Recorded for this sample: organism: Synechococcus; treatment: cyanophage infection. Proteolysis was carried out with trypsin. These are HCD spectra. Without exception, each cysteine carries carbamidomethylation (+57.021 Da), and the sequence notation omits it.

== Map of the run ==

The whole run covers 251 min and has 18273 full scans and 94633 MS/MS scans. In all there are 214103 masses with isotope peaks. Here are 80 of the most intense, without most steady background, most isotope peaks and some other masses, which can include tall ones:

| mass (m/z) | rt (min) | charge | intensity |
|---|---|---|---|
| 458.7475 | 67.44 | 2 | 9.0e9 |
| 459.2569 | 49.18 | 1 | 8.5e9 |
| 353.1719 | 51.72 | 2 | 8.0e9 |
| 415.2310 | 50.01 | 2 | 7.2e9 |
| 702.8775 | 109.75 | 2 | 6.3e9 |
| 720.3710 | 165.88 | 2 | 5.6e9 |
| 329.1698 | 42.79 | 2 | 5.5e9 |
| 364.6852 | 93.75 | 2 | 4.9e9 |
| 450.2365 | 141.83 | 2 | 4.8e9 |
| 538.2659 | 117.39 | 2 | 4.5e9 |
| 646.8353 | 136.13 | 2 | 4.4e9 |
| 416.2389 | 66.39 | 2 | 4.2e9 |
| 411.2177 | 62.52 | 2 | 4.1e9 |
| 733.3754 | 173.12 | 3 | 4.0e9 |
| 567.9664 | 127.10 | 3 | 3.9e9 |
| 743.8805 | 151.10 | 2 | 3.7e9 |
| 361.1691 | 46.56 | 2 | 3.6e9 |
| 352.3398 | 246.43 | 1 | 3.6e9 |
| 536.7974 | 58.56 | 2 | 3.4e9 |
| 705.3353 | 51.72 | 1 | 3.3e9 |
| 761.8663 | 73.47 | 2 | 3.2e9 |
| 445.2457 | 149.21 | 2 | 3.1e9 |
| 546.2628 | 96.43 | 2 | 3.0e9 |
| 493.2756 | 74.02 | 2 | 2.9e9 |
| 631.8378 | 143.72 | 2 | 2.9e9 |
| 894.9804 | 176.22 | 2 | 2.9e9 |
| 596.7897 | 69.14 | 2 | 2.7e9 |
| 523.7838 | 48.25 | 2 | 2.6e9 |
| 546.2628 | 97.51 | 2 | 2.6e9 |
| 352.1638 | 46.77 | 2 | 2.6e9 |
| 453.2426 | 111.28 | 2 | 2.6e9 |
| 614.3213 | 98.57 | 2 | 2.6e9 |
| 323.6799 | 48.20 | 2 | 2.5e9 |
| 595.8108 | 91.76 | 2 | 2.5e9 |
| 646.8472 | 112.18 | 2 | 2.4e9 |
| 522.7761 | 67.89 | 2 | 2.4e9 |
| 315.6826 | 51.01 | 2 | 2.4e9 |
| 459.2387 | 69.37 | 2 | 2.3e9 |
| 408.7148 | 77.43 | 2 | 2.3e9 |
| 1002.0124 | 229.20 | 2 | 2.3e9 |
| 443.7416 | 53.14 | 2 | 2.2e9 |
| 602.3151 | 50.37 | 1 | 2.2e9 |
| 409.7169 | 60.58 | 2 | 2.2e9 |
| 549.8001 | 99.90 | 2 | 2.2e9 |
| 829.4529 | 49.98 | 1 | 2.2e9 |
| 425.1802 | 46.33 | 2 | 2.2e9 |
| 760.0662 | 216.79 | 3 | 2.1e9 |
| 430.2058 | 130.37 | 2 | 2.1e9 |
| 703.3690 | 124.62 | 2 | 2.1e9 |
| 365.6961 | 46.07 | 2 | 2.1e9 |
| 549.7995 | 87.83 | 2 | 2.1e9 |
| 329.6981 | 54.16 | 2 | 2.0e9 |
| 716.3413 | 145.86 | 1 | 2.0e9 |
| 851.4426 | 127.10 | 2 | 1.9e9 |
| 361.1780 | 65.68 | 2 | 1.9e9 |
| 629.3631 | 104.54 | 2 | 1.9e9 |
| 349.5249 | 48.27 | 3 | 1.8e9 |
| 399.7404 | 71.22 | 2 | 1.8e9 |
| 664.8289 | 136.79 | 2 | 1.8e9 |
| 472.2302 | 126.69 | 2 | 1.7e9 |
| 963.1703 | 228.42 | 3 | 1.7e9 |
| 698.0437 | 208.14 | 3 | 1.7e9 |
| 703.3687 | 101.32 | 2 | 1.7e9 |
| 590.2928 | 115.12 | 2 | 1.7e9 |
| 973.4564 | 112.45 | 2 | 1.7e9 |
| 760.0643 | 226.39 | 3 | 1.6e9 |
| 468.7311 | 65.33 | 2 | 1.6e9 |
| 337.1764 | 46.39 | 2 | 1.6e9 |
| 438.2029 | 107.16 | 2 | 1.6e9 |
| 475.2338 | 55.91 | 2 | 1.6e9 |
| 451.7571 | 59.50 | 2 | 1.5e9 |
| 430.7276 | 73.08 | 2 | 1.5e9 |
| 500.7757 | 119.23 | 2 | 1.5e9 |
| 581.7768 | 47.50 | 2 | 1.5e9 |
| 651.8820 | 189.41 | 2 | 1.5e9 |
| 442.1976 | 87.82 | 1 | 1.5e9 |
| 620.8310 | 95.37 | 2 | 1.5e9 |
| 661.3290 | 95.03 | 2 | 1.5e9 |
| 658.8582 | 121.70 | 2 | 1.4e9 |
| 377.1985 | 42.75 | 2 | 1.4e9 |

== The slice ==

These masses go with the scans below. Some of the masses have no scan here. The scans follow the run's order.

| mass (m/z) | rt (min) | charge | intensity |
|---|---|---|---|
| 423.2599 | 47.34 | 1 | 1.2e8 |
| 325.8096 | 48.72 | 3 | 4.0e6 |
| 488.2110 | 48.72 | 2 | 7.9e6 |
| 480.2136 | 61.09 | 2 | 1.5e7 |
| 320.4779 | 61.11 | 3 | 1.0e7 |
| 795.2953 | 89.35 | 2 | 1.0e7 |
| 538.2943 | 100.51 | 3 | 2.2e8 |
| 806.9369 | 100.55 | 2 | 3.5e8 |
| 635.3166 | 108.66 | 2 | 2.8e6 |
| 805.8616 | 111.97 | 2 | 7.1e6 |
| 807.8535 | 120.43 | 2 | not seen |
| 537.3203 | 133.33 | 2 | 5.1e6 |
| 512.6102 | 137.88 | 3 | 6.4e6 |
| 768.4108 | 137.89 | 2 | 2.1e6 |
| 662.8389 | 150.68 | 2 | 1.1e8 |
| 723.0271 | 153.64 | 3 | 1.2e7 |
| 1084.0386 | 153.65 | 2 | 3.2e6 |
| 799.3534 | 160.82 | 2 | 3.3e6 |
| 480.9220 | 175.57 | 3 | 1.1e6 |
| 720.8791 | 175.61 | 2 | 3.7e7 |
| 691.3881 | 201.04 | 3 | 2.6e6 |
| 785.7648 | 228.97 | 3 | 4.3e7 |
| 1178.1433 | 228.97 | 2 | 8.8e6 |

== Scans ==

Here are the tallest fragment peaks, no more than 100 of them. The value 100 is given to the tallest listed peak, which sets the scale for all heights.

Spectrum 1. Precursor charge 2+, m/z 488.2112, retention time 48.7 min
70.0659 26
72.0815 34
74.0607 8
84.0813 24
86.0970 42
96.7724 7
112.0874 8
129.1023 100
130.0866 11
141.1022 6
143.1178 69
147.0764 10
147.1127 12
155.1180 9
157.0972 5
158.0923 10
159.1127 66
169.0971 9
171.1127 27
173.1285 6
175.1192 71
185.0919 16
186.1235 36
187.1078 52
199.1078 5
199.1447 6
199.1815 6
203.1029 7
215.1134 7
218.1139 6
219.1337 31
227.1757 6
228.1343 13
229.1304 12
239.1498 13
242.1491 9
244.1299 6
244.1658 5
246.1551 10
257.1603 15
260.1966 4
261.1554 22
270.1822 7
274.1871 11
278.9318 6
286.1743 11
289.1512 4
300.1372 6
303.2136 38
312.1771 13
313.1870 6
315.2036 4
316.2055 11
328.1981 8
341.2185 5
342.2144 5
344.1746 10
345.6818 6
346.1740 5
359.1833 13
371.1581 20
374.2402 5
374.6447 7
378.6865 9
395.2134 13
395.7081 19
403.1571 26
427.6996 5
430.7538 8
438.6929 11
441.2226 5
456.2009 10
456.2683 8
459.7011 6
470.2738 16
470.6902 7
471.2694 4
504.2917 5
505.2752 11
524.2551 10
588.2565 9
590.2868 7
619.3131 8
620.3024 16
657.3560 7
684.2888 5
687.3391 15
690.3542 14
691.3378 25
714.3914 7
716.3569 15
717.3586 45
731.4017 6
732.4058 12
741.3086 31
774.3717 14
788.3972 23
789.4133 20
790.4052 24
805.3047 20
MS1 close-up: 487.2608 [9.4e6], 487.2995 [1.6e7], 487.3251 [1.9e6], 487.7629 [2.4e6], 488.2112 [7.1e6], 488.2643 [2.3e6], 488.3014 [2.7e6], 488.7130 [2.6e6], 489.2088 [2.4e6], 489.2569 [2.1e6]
Candidate: GLGCM[+15.9949]EHR
Est. probability: 0.99
Explained peaks: y1+ 175.1192, y2+ 312.1771, y3+ 441.2226, y4+ 588.2565, y5++ 374.6447, y6+ 805.3047, y6++ 403.1571, y7++ 459.7011, b2+ 171.1127, b3+ 228.1343, y1-NH3+ 158.0923, y4-CH4SO+ 524.2551, y5-CH4SO+ 684.2888, y6-CH4SO+ 741.3086, y6-CH4SO++ 371.1581, y7-CH4SO++ 427.6996, a2+ 143.1178, Imm-L/I 86.0970, Imm-R-NH3 112.0874

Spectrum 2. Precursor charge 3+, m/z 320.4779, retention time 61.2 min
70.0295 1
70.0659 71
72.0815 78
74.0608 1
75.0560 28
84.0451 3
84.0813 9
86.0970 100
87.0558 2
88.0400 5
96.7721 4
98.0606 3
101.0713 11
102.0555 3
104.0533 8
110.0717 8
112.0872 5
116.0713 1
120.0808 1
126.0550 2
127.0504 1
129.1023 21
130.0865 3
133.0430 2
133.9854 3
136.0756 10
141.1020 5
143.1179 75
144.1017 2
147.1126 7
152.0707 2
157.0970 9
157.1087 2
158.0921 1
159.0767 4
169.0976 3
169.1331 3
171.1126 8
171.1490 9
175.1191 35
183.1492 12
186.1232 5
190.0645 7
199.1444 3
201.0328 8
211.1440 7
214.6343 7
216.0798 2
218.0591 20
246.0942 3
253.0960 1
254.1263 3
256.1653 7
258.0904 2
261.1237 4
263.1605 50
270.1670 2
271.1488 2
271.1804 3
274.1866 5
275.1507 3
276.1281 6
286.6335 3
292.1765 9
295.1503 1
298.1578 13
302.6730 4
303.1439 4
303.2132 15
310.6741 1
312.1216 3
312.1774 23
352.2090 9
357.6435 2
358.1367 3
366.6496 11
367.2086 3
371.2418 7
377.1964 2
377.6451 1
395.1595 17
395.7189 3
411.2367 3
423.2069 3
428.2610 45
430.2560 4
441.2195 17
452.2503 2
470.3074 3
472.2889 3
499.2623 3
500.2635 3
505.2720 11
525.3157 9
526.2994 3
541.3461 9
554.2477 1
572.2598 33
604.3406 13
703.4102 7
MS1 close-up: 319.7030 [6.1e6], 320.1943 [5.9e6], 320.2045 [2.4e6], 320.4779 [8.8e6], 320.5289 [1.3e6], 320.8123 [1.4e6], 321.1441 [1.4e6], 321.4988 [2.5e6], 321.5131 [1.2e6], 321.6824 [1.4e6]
Compared with scan 1, the neutral mass is about 16.00 Da lighter. Shared peaks include scan 1's b2+, y1+, y2+ and y3+. Moved by the same mass, divided by the ion's charge: scan 1's y4+ to 572.2598, y5++ to 366.6496, y6++ to 395.1595.
Candidate: GLGCMEHR
Est. probability: 0.99
Explained peaks: y1+ 175.1191, y2+ 312.1774, y3+ 441.2195, y4+ 572.2598, y4++ 286.6335, y5++ 366.6496, y6++ 395.1595, b2+ 171.1126, y1-H2O+ 157.1087, y1-NH3+ 158.0921, y2-NH3+ 295.1503, y3-H2O+ 423.2069, y4-H2O+ 554.2477, y5-H2O++ 357.6435, y5-NH3++ 358.1367, a2+ 143.1179, Imm-E-H2O 84.0451, Imm-L/I 86.0970, Imm-E 102.0555, Imm-M 104.0533, Imm-H 110.0717, Imm-R-NH3 112.0872, Imm-C(cam) 133.0430

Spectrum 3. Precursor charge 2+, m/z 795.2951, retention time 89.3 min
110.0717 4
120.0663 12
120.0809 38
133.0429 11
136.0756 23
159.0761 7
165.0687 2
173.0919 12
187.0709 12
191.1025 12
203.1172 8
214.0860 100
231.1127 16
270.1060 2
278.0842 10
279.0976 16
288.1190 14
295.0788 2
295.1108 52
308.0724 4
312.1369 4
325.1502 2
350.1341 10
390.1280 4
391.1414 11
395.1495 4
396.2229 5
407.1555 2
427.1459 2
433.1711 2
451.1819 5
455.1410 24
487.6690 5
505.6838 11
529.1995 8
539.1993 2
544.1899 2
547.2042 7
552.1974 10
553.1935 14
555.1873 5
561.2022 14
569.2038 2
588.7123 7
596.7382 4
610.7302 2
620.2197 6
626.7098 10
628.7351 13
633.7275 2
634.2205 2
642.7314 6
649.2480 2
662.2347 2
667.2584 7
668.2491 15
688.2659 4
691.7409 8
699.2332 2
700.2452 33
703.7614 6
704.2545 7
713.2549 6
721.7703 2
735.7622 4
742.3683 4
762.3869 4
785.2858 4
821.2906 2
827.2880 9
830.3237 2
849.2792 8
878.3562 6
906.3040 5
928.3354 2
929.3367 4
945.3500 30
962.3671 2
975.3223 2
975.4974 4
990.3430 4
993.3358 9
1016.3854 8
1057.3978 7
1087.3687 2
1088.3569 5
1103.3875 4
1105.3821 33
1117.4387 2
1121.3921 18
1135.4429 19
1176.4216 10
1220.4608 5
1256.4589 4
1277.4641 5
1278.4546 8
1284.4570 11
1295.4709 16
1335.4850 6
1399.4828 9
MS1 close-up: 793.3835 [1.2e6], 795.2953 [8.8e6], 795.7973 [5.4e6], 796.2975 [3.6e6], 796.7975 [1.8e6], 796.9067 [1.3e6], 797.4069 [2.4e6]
Candidate: FM[+15.9949]CPCHGSQYDAT
Est. probability: 0.99
Explained peaks: y1+ 120.0663, y2+ 191.1025, y8+ 878.3562, y10+ 1135.4429, y11+ 1295.4709, b2+ 295.1108, b3+ 455.1410, b4+ 552.1974, b6+ 849.2792, b7+ 906.3040, b8+ 993.3358, b9+ 1121.3921, b9++ 561.2022, b10+ 1284.4570, b10++ 642.7314, b11+ 1399.4828, b11++ 700.2452, b12++ 735.7622, y2-H2O+ 173.0919, y3-H2O+ 288.1190, y4-H2O+ 451.1819, y6-NH3+ 667.2584, y10-H2O+ 1117.4387, y11-H2O+ 1277.4641, y11-NH3+ 1278.4546, b2-CH4SO+ 231.1127, b3-CH4SO+ 391.1414, b6-CH4SO+ 785.2858, b8-CH4SO+ 929.3367, b8-H2O+ 975.3223, b9-CH4SO+ 1057.3978, b9-H2O+ 1103.3875, b10-CH4SO+ 1220.4608, b10-H2O++ 633.7275, b10-NH3++ 634.2205, b11-CH4SO+ 1335.4850, a3+ 427.1459, a6+ 821.2906, a10+ 1256.4589, internal DA-CO 159.0761, internal DA 187.0709, internal YD 279.0976, internal M[+15.9949]C 308.0724, internal YDA 350.1341, internal PCH 395.1495, internal QYD 407.1555, internal PCHGS 539.1993, Imm-H 110.0717, Imm-F 120.0809, Imm-C(cam) 133.0429, Imm-Y 136.0756

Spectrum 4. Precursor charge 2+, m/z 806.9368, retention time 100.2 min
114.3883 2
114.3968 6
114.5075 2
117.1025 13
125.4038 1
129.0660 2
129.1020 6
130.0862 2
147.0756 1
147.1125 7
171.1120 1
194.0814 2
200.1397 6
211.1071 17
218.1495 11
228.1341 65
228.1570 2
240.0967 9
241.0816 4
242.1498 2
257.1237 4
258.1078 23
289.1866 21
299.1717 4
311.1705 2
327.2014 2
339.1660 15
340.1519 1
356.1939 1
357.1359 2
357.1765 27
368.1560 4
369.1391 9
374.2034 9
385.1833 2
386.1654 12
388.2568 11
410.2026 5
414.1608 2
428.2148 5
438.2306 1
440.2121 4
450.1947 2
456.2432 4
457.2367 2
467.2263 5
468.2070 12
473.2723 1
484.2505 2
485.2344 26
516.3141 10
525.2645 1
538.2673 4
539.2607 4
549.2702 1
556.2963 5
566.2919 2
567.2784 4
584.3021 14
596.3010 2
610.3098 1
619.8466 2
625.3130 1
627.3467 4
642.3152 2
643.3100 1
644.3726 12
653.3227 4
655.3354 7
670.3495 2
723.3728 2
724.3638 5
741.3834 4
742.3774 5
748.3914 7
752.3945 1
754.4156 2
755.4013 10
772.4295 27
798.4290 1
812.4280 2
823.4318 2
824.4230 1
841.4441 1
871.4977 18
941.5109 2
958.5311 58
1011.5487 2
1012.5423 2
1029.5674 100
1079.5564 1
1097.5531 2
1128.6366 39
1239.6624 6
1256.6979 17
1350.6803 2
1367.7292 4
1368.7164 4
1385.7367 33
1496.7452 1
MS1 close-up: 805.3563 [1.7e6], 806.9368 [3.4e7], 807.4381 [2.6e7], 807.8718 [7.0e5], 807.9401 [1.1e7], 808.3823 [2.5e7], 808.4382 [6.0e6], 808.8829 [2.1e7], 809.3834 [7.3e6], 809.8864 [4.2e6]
Candidate: unknown

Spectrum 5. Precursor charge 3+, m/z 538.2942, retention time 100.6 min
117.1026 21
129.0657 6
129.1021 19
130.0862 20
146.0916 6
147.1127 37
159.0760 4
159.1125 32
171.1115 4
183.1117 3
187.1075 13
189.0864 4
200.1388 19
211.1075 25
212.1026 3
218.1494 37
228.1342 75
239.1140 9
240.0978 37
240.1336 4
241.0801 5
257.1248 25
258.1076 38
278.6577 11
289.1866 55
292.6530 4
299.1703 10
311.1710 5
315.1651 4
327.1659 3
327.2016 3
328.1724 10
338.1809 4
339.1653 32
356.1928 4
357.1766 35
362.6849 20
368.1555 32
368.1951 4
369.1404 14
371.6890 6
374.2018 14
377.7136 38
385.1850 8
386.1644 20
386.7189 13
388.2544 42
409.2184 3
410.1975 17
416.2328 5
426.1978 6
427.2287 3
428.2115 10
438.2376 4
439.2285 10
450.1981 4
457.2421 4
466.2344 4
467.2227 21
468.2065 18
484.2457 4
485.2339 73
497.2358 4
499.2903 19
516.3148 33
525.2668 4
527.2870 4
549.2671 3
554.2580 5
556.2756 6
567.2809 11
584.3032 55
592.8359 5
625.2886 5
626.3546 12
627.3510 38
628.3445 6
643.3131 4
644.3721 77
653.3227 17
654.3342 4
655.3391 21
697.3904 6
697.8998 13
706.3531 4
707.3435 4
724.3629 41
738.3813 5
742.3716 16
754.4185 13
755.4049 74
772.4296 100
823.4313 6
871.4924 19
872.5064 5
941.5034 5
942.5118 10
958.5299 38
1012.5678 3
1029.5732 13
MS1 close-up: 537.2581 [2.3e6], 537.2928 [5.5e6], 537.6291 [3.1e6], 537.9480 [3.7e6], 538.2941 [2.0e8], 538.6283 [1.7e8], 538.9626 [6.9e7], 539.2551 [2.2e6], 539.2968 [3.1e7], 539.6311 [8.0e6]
Candidate: no confident match

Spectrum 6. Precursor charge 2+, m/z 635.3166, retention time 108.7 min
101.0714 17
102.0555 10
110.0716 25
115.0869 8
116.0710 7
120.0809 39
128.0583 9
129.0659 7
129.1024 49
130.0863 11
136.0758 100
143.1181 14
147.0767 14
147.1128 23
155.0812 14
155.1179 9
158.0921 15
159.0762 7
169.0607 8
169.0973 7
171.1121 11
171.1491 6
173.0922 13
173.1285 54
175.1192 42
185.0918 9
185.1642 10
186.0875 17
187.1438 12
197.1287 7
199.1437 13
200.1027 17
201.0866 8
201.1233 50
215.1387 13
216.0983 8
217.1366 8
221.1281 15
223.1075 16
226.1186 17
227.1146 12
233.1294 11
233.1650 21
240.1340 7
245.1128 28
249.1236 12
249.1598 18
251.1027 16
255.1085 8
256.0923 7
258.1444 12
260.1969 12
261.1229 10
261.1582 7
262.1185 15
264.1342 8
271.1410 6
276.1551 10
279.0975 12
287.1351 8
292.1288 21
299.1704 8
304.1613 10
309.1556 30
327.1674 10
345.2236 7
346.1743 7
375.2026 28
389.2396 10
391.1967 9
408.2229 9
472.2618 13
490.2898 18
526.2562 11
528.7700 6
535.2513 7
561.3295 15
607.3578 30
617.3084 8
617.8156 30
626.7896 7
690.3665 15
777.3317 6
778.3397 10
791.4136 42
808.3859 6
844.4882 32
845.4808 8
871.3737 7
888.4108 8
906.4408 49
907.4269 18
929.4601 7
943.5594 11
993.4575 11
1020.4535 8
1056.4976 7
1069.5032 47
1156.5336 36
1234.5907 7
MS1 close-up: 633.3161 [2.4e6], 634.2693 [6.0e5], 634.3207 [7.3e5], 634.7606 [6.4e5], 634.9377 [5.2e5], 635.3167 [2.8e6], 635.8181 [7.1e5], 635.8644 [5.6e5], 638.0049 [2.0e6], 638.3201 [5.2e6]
Candidate: unassigned

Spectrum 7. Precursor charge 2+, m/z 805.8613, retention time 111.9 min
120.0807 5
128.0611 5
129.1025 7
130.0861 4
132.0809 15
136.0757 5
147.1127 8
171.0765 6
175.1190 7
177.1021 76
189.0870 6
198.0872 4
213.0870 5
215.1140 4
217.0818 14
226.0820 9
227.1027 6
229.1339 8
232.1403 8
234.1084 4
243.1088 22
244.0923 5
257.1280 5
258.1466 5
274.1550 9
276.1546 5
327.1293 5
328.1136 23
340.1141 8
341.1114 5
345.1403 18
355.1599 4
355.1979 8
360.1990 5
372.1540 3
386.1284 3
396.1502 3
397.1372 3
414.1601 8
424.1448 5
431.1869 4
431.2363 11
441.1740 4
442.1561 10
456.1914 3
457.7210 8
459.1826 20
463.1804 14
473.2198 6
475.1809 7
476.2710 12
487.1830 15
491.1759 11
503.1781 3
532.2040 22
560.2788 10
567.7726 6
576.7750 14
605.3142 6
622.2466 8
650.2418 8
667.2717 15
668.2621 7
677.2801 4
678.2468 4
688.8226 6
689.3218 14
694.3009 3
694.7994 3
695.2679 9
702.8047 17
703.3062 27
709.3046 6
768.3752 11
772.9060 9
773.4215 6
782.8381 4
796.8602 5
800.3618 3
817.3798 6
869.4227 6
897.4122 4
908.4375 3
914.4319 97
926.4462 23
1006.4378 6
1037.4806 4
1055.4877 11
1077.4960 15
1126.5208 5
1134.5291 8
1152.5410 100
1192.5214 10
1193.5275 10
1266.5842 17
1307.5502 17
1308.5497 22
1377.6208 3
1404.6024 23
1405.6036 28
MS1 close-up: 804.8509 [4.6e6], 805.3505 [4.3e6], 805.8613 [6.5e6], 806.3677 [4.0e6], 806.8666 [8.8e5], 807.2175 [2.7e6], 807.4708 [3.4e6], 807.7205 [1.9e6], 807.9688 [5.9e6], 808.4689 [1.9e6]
Candidate: TDQNPEGTYESLEK
Est. probability: 0.99
Explained peaks: y1+ 147.1127, y2+ 276.1546, y4+ 476.2710, y5+ 605.3142, y6+ 768.3752, y7+ 869.4227, y8+ 926.4462, y9+ 1055.4877, y10+ 1152.5410, y10++ 576.7750, y11+ 1266.5842, b2+ 217.0818, b3+ 345.1403, b4+ 459.1826, y1-H2O+ 129.1025, y1-NH3+ 130.0861, y2-H2O+ 258.1466, y8-H2O+ 908.4375, y9-H2O+ 1037.4806, y10-H2O+ 1134.5291, y10-H2O++ 567.7726, y12-NH3+ 1377.6208, y12-H2O++ 688.8226, b3-H2O+ 327.1293, b3-NH3+ 328.1136, b4-H2O+ 441.1740, b4-NH3+ 442.1561, b6-H2O+ 667.2717, a2+ 189.0870, a4+ 431.1869, precursor-H2O++ 796.8602, internal PEGTYE 677.2801, Imm-Y 136.0757

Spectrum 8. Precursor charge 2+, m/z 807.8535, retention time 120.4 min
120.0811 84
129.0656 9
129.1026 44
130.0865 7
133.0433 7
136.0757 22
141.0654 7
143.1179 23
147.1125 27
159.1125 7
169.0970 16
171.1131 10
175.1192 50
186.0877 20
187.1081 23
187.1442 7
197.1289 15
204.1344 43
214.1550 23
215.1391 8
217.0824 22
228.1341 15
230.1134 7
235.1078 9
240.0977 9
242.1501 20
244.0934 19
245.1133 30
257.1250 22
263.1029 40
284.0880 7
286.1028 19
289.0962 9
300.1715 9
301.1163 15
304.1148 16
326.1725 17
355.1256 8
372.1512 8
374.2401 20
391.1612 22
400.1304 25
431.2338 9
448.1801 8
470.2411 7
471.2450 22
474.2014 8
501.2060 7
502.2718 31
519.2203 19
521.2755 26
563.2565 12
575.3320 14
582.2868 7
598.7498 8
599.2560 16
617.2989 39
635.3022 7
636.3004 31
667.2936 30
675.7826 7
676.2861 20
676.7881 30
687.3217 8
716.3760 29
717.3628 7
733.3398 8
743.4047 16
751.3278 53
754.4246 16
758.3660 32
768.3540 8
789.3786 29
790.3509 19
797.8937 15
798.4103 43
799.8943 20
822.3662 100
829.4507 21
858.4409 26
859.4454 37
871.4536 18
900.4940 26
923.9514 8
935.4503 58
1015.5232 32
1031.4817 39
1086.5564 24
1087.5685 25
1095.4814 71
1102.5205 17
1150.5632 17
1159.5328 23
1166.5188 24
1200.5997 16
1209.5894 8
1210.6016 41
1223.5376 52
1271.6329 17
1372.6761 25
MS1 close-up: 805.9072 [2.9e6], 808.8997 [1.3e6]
Candidate: FDQGACLADDM[+15.9949]GLGK selected as M+1
Est. probability: 0.99
Explained peaks: y1+ 147.1125, y2+ 204.1344, y4+ 374.2401, y5+ 521.2755, y6+ 636.3004, y7+ 751.3278, y8+ 822.3662, y9+ 935.4503, y10+ 1095.4814, y11+ 1166.5188, y12+ 1223.5376, b2+ 263.1029, b3+ 391.1612, b4+ 448.1801, b5+ 519.2203, y1-H2O+ 129.1026, y1-NH3+ 130.0865, y2-NH3+ 187.1081, y8-CH4SO+ 758.3660, y9-CH4SO+ 871.4536, y10-CH4SO+ 1031.4817, y11-CH4SO+ 1102.5205, y13-H2O++ 667.2936, b5-H2O+ 501.2060, a2+ 235.1078, internal GLG 228.1341, internal QGA 257.1250, internal GAC 289.0962, internal DQG 301.1163, internal DQGA 372.1512, Imm-F 120.0811, Imm-C(cam) 133.0433

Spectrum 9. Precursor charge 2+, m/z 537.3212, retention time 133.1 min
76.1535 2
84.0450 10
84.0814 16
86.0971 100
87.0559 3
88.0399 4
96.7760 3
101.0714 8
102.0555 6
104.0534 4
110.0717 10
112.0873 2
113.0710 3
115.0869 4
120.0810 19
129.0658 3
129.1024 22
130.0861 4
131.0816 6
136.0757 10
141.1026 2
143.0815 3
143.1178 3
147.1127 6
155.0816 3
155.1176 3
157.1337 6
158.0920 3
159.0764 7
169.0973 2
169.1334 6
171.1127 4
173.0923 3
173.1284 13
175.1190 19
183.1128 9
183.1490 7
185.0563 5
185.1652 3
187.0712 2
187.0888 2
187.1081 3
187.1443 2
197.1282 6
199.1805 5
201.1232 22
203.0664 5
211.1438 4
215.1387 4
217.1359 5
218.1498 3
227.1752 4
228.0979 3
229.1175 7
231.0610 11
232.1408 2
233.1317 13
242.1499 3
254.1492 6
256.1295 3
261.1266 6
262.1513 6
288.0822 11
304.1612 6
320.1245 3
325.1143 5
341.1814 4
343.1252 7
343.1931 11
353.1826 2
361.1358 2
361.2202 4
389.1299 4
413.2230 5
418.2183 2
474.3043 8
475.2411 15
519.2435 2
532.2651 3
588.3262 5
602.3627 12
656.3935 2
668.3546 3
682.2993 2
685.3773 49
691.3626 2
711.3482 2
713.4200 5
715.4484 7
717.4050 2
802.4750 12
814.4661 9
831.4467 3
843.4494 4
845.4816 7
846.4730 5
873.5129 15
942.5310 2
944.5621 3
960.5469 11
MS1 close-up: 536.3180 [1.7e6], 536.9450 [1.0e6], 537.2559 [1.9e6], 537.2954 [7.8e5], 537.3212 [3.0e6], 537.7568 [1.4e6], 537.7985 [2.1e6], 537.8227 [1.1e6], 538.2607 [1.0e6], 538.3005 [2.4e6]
Candidate: LSASLQLVSR
Est. probability: 0.99
Explained peaks: y1+ 175.1190, y2+ 262.1513, y3+ 361.2202, y4+ 474.3043, y5+ 602.3627, y6+ 715.4484, y7+ 802.4750, y8+ 873.5129, y9+ 960.5469, b2+ 201.1232, b7+ 713.4200, y1-NH3+ 158.0920, y9-H2O+ 942.5310, b2-H2O+ 183.1128, b3-H2O+ 254.1492, b4-H2O+ 341.1814, a2+ 173.1284, Imm-Q-NH3 84.0450, Imm-L/I 86.0971, Imm-Q 101.0714, Imm-R-NH3 112.0873

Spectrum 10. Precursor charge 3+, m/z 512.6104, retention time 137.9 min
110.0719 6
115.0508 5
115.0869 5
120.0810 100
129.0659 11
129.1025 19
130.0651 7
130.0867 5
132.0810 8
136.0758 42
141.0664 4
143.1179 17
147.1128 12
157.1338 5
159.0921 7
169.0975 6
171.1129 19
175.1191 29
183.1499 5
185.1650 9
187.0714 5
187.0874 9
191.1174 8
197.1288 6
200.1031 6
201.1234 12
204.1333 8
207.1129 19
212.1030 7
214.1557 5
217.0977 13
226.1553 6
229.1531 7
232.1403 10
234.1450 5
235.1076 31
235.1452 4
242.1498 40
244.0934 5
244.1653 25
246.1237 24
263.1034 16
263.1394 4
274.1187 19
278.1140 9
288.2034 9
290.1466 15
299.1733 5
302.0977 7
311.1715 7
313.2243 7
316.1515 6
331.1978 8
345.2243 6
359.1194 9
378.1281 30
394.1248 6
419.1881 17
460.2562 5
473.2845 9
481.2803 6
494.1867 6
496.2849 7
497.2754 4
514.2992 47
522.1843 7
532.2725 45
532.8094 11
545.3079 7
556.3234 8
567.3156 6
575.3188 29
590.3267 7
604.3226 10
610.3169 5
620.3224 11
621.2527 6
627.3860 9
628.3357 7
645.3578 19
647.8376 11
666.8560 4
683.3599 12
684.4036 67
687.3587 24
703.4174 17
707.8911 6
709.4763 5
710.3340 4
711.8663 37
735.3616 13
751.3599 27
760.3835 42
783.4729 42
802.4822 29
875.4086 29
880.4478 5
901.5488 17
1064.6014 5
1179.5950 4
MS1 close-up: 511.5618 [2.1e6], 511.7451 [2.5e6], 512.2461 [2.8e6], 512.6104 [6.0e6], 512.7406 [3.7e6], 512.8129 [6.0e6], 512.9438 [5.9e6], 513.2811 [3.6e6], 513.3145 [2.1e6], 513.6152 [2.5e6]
Candidate: LGADDYVVKPFSPK
Est. probability: 0.99
Explained peaks: y1+ 147.1128, y2+ 244.1653, y3+ 331.1978, y5+ 575.3188, y6+ 703.4174, y7+ 802.4822, y8+ 901.5488, y9++ 532.8094, y10++ 590.3267, y11++ 647.8376, y12++ 683.3599, y13++ 711.8663, b2+ 171.1129, b3+ 242.1498, y1-H2O+ 129.1025, y1-NH3+ 130.0867, y2-H2O+ 226.1553, y4-H2O+ 460.2562, a2+ 143.1179, a3+ 214.1557, internal GAD 244.0934, internal ADD 302.0977, internal GADD 359.1194, internal DDY 394.1248, Imm-F 120.0810, Imm-Y 136.0758

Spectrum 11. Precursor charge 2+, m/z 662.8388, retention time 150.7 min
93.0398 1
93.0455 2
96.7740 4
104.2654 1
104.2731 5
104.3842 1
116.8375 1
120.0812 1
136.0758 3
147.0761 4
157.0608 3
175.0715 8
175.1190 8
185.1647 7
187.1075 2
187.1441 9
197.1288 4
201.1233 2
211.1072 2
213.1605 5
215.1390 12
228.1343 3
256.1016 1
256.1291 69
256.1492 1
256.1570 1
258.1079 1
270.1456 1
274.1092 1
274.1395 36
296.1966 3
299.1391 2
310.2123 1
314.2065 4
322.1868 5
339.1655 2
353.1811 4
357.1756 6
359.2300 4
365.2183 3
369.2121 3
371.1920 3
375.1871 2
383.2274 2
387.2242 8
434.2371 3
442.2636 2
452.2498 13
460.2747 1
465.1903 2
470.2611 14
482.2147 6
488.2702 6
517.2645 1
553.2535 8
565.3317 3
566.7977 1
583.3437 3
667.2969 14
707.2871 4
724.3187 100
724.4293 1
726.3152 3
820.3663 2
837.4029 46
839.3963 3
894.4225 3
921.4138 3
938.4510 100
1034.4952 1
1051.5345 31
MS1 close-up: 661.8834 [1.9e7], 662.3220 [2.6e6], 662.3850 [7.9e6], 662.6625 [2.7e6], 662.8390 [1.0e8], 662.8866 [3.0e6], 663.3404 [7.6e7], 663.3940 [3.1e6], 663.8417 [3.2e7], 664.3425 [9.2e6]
Candidate: unassigned

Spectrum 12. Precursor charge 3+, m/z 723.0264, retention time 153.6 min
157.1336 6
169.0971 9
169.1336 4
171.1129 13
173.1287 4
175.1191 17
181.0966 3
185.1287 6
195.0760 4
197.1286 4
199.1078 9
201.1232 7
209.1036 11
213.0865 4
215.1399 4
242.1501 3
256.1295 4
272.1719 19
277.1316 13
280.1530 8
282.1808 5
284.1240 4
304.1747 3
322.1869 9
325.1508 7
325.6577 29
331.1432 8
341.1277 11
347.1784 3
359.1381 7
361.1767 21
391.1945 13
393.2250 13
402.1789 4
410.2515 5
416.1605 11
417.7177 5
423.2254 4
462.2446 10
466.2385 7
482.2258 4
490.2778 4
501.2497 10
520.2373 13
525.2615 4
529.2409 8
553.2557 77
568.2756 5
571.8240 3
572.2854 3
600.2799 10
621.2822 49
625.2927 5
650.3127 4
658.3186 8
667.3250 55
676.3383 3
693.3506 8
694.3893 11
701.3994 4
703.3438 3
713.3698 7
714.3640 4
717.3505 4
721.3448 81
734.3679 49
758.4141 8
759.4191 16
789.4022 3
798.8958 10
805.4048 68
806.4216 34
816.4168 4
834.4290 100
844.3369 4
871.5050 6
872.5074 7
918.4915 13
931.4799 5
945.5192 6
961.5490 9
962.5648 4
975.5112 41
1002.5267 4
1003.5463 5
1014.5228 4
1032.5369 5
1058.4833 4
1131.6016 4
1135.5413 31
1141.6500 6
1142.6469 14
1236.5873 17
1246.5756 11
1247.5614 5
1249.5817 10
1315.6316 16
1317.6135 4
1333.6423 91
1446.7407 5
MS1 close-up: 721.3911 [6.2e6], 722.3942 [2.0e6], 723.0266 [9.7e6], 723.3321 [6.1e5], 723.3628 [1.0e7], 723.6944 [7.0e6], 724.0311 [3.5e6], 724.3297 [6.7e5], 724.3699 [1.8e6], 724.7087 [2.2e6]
Candidate: HAIACPALPTCGLAITESER
Est. probability: 0.99
Explained peaks: y1+ 175.1191, y3+ 391.1945, y4+ 520.2373, y5+ 621.2822, y6+ 734.3679, y7+ 805.4048, y8+ 918.4915, y9+ 975.5112, y10+ 1135.5413, y10++ 568.2756, y11+ 1236.5873, y12+ 1333.6423, y12++ 667.3250, b2+ 209.1036, b3+ 322.1869, b4+ 393.2250, b5+ 553.2557, b5++ 277.1316, b6+ 650.3127, b6++ 325.6577, b7+ 721.3448, b7++ 361.1767, b8+ 834.4290, b8++ 417.7177, b9+ 931.4799, b10+ 1032.5369, b12+ 1249.5817, b12++ 625.2927, b14++ 717.3505, y12-H2O+ 1315.6316, y12-H2O++ 658.3186, b3-H2O+ 304.1747, b8-H2O+ 816.4168, b10-H2O+ 1014.5228, a5+ 525.2615, a7+ 693.3506, internal AI-CO 157.1336, internal PA 169.0971, internal GL 171.1129, internal PT-H2O 181.0966, internal AI 185.1287, internal IT-H2O 197.1286, internal PT 199.1078, internal IT 215.1399, internal GLA 242.1501, internal PAL 282.1808, internal CGL 331.1432, internal PTC-H2O 341.1277, internal PTC 359.1381, internal CGLA 402.1789, internal PTCG 416.1605, internal PTCGL 529.2409, internal PTCGLA 600.2799

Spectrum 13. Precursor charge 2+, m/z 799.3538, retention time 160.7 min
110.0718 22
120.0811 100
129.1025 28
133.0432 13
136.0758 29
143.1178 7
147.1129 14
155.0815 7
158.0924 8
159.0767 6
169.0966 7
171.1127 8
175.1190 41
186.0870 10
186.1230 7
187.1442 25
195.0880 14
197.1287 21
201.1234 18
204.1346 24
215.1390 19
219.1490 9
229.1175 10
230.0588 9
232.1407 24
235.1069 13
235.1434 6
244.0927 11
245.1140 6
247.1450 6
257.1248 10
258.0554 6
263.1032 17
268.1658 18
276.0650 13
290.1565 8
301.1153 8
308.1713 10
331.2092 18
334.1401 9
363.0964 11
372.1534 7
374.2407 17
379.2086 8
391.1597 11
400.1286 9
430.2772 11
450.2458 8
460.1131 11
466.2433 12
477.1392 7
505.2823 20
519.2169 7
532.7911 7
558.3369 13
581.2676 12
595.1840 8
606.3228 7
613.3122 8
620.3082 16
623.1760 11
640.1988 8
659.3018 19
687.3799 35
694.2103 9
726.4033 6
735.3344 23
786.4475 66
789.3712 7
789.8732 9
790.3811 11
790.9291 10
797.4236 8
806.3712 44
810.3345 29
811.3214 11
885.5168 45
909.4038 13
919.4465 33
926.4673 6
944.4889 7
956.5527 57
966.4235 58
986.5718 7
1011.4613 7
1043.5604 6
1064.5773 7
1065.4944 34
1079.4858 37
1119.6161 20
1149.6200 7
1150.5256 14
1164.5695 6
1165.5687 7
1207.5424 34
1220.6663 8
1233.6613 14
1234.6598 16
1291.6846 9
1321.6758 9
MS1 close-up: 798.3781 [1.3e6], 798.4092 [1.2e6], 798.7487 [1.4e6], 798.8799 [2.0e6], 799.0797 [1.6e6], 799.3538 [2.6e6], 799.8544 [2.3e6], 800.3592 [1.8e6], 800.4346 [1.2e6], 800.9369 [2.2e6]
Candidate: FDQGACLADDMGLGK
Est. probability: 0.99
Explained peaks: y1+ 147.1129, y2+ 204.1346, y4+ 374.2407, y5+ 505.2823, y6+ 620.3082, y7+ 735.3344, y8+ 806.3712, y9+ 919.4465, y10+ 1079.4858, y11+ 1150.5256, y12+ 1207.5424, b2+ 263.1032, b3+ 391.1597, b5+ 519.2169, y1-H2O+ 129.1025, y2-H2O+ 186.1230, y13-H2O++ 659.3018, a2+ 235.1069, internal QGA 257.1248, internal DQG 301.1153, internal DQGA 372.1534, Imm-F 120.0811, Imm-C(cam) 133.0432

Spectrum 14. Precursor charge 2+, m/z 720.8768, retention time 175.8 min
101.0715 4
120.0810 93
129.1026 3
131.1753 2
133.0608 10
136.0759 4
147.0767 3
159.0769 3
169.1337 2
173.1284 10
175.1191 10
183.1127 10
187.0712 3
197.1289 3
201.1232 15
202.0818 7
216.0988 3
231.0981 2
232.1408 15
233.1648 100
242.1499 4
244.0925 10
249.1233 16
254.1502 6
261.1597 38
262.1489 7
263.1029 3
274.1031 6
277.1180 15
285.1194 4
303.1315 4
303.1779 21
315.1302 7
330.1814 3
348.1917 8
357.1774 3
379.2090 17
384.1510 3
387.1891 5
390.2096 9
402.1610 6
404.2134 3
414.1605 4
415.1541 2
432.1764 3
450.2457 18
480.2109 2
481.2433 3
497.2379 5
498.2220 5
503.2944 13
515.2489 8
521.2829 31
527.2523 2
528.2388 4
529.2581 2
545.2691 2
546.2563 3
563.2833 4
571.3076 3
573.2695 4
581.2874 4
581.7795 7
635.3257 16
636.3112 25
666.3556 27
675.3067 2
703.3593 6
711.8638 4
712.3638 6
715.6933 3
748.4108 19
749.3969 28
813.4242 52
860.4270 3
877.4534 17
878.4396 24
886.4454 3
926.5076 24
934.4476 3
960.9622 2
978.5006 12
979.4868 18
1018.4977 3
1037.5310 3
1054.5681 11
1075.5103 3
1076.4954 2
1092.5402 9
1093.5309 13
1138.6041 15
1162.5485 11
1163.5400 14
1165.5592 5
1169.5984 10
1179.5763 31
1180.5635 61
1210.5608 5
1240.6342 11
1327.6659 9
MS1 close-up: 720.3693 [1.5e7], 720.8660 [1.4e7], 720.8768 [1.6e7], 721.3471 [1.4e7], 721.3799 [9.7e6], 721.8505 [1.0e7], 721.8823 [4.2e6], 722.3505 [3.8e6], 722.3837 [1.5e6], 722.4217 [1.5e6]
Candidate: ISADQLFYLQSR
Est. probability: 0.99
Explained peaks: y1+ 175.1191, y2+ 262.1489, y3+ 390.2096, y4+ 503.2944, y5+ 666.3556, y6+ 813.4242, y7+ 926.5076, y8+ 1054.5681, y9+ 1169.5984, y10+ 1240.6342, y11+ 1327.6659, b2+ 201.1232, b4+ 387.1891, b5+ 515.2489, y8-NH3+ 1037.5310, b2-H2O+ 183.1127, b3-H2O+ 254.1502, b5-H2O+ 497.2379, b5-NH3+ 498.2220, a2+ 173.1284, precursor-NH3++ 712.3638, internal SAD 274.1031, internal ADQ 315.1302, internal DQL 357.1774, internal SADQ 402.1610, Imm-Q 101.0715, Imm-F 120.0810, Imm-Y 136.0759
Likely co-fragmented peptide: FLSNTELNAAFGR [z=2] - y2+ 232.1408, b2+ 261.1597, b3+ 348.1917, y3+ 379.2090, y4+ 450.2457, y5+ 521.2829, b5+ 563.2833, y6+ 635.3257, y7+ 748.4108, y8+ 877.4534, y9+ 978.5006, y10+ 1092.5402, y11+ 1179.5763

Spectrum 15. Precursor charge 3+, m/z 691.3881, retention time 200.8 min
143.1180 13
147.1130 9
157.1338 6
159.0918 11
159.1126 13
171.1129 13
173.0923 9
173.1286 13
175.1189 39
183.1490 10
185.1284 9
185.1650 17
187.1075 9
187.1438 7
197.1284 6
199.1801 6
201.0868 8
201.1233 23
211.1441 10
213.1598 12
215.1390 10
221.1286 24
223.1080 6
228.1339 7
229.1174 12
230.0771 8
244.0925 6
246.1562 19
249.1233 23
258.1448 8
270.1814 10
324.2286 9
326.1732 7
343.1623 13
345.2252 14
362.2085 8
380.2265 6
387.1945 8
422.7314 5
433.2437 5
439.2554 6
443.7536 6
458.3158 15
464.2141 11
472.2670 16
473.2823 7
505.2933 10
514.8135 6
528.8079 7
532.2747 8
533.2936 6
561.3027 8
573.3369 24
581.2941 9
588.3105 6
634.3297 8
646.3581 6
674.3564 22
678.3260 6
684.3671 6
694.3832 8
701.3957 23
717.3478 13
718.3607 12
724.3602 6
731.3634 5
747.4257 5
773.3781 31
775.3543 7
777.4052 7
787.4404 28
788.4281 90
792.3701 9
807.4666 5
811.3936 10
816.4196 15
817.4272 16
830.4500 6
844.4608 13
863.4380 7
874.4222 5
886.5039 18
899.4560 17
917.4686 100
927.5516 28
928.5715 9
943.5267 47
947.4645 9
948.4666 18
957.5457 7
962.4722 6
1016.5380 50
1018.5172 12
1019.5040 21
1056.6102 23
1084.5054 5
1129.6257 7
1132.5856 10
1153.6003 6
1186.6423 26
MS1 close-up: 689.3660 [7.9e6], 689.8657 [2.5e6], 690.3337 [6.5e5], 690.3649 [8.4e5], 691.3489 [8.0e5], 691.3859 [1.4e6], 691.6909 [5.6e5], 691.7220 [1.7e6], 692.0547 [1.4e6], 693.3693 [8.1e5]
Candidate: YGKDPILVGIVESQDLVAR
Est. probability: 0.99
Explained peaks: y1+ 175.1189, y2+ 246.1562, y3+ 345.2252, y5+ 573.3369, y6+ 701.3957, y7+ 788.4281, y8+ 917.4686, y9+ 1016.5380, y10+ 1129.6257, y11+ 1186.6423, b4+ 464.2141, b6+ 674.3564, b7+ 787.4404, b8+ 886.5039, b8++ 443.7536, b9+ 943.5267, b9++ 472.2670, b10+ 1056.6102, b10++ 528.8079, y6-NH3+ 684.3671, y8-H2O+ 899.4560, a6+ 646.3581, internal GI-CO 143.1180, internal GI 171.1129, internal PI-CO 183.1490, internal LV-CO 185.1650, internal VE-CO 201.1233, internal PI 211.1441, internal LV 213.1598, internal VE 229.1174, internal QD 244.0925, internal LVG 270.1814, internal PIL 324.2286, internal DPI 326.1732, internal DPIL 439.2554

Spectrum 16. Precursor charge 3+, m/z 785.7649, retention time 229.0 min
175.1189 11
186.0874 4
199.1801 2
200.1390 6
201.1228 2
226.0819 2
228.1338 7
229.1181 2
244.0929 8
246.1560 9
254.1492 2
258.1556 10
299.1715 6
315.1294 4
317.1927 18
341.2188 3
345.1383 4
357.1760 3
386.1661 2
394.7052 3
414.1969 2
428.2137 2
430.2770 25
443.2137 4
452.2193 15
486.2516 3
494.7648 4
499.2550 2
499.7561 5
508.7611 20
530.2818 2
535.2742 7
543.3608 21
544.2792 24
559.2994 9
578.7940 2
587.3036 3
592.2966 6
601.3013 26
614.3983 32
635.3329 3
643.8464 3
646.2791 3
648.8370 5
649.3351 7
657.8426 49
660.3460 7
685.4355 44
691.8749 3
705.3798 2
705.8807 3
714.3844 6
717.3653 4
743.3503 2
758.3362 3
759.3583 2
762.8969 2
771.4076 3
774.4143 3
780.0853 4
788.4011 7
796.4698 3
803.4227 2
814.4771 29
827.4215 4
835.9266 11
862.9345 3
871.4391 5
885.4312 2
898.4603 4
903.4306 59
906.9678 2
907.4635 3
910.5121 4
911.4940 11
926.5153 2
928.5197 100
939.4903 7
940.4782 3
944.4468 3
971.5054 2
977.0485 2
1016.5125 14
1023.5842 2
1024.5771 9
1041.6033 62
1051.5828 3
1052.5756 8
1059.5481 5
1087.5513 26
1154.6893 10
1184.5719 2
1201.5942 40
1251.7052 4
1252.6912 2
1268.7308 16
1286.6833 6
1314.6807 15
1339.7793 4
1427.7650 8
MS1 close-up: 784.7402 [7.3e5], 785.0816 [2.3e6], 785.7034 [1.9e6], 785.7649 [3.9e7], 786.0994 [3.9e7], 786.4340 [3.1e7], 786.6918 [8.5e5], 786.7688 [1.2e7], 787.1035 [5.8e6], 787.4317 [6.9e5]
Candidate: RTPGFTGADLANLLNEAAILAAR
Est. probability: 0.99
Explained peaks: y1+ 175.1189, y2+ 246.1560, y3+ 317.1927, y4+ 430.2770, y5+ 543.3608, y6+ 614.3983, y7+ 685.4355, y8+ 814.4771, y9+ 928.5197, y10+ 1041.6033, y11+ 1154.6893, y12+ 1268.7308, y13+ 1339.7793, b2+ 258.1556, b5+ 559.2994, b6+ 660.3460, b7+ 717.3653, b8+ 788.4011, b8++ 394.7052, b9+ 903.4306, b9++ 452.2193, b10+ 1016.5125, b10++ 508.7611, b11+ 1087.5513, b11++ 544.2792, b12+ 1201.5942, b12++ 601.3013, b13+ 1314.6807, b13++ 657.8426, b14+ 1427.7650, b14++ 714.3844, b15++ 771.4076, b16++ 835.9266, b17++ 871.4391, b18++ 906.9678, y8-H2O+ 796.4698, y9-H2O+ 910.5121, y9-NH3+ 911.4940, y10-H2O+ 1023.5842, y10-NH3+ 1024.5771, y12-NH3+ 1251.7052, b9-H2O++ 443.2137, b10-H2O++ 499.7561, b11-H2O++ 535.2742, b12-NH3+ 1184.5719, b12-H2O++ 592.2966, b13-H2O++ 648.8370, b13-NH3++ 649.3351, b14-H2O++ 705.3798, b15-NH3++ 762.8969, b16-NH3++ 827.4215, b17-NH3++ 862.9345, a13+ 1286.6833, precursor-NH3+++ 780.0853, internal AN 186.0874, internal NL-CO 200.1390, internal DL-CO 201.1228, internal NE-H2O 226.0819, internal NL 228.1338, internal DL 229.1181, internal NE 244.0929, internal LAN 299.1715, internal NEA 315.1294, internal NLL 341.2188, internal TGAD 345.1383, internal LNE 357.1760, internal NEAA 386.1661, internal DLAN 414.1969, internal LNEA 428.2137, b14-H2O++ M+1 705.8807, b18++ M+1 907.4635

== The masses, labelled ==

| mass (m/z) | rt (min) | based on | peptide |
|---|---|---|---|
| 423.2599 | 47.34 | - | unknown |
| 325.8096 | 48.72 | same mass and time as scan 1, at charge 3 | GLGCM[+15.9949]EHR |
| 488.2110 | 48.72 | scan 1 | GLGCM[+15.9949]EHR |
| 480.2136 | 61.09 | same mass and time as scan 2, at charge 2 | GLGCMEHR |
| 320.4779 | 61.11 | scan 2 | GLGCMEHR |
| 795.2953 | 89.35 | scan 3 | FM[+15.9949]CPCHGSQYDAT |
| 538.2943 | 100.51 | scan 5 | unknown |
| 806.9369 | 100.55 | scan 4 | unknown |
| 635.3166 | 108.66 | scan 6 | unknown |
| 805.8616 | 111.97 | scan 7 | TDQNPEGTYESLEK |
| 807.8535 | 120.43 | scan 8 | FDQGACLADDM[+15.9949]GLGK selected as M+1 |
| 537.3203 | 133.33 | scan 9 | LSASLQLVSR |
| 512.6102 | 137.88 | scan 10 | LGADDYVVKPFSPK |
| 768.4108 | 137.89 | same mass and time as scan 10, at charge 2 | LGADDYVVKPFSPK |
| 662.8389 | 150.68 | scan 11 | unknown |
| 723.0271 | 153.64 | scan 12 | HAIACPALPTCGLAITESER |
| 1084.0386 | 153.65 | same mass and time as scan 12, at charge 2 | HAIACPALPTCGLAITESER |
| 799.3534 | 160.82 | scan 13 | FDQGACLADDMGLGK |
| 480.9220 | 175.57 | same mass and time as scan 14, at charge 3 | ISADQLFYLQSR |
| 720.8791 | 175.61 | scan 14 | ISADQLFYLQSR |
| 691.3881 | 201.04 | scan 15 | YGKDPILVGIVESQDLVAR |
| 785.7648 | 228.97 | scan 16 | RTPGFTGADLANLLNEAAILAAR |
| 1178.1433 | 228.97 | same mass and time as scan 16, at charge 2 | RTPGFTGADLANLLNEAAILAAR |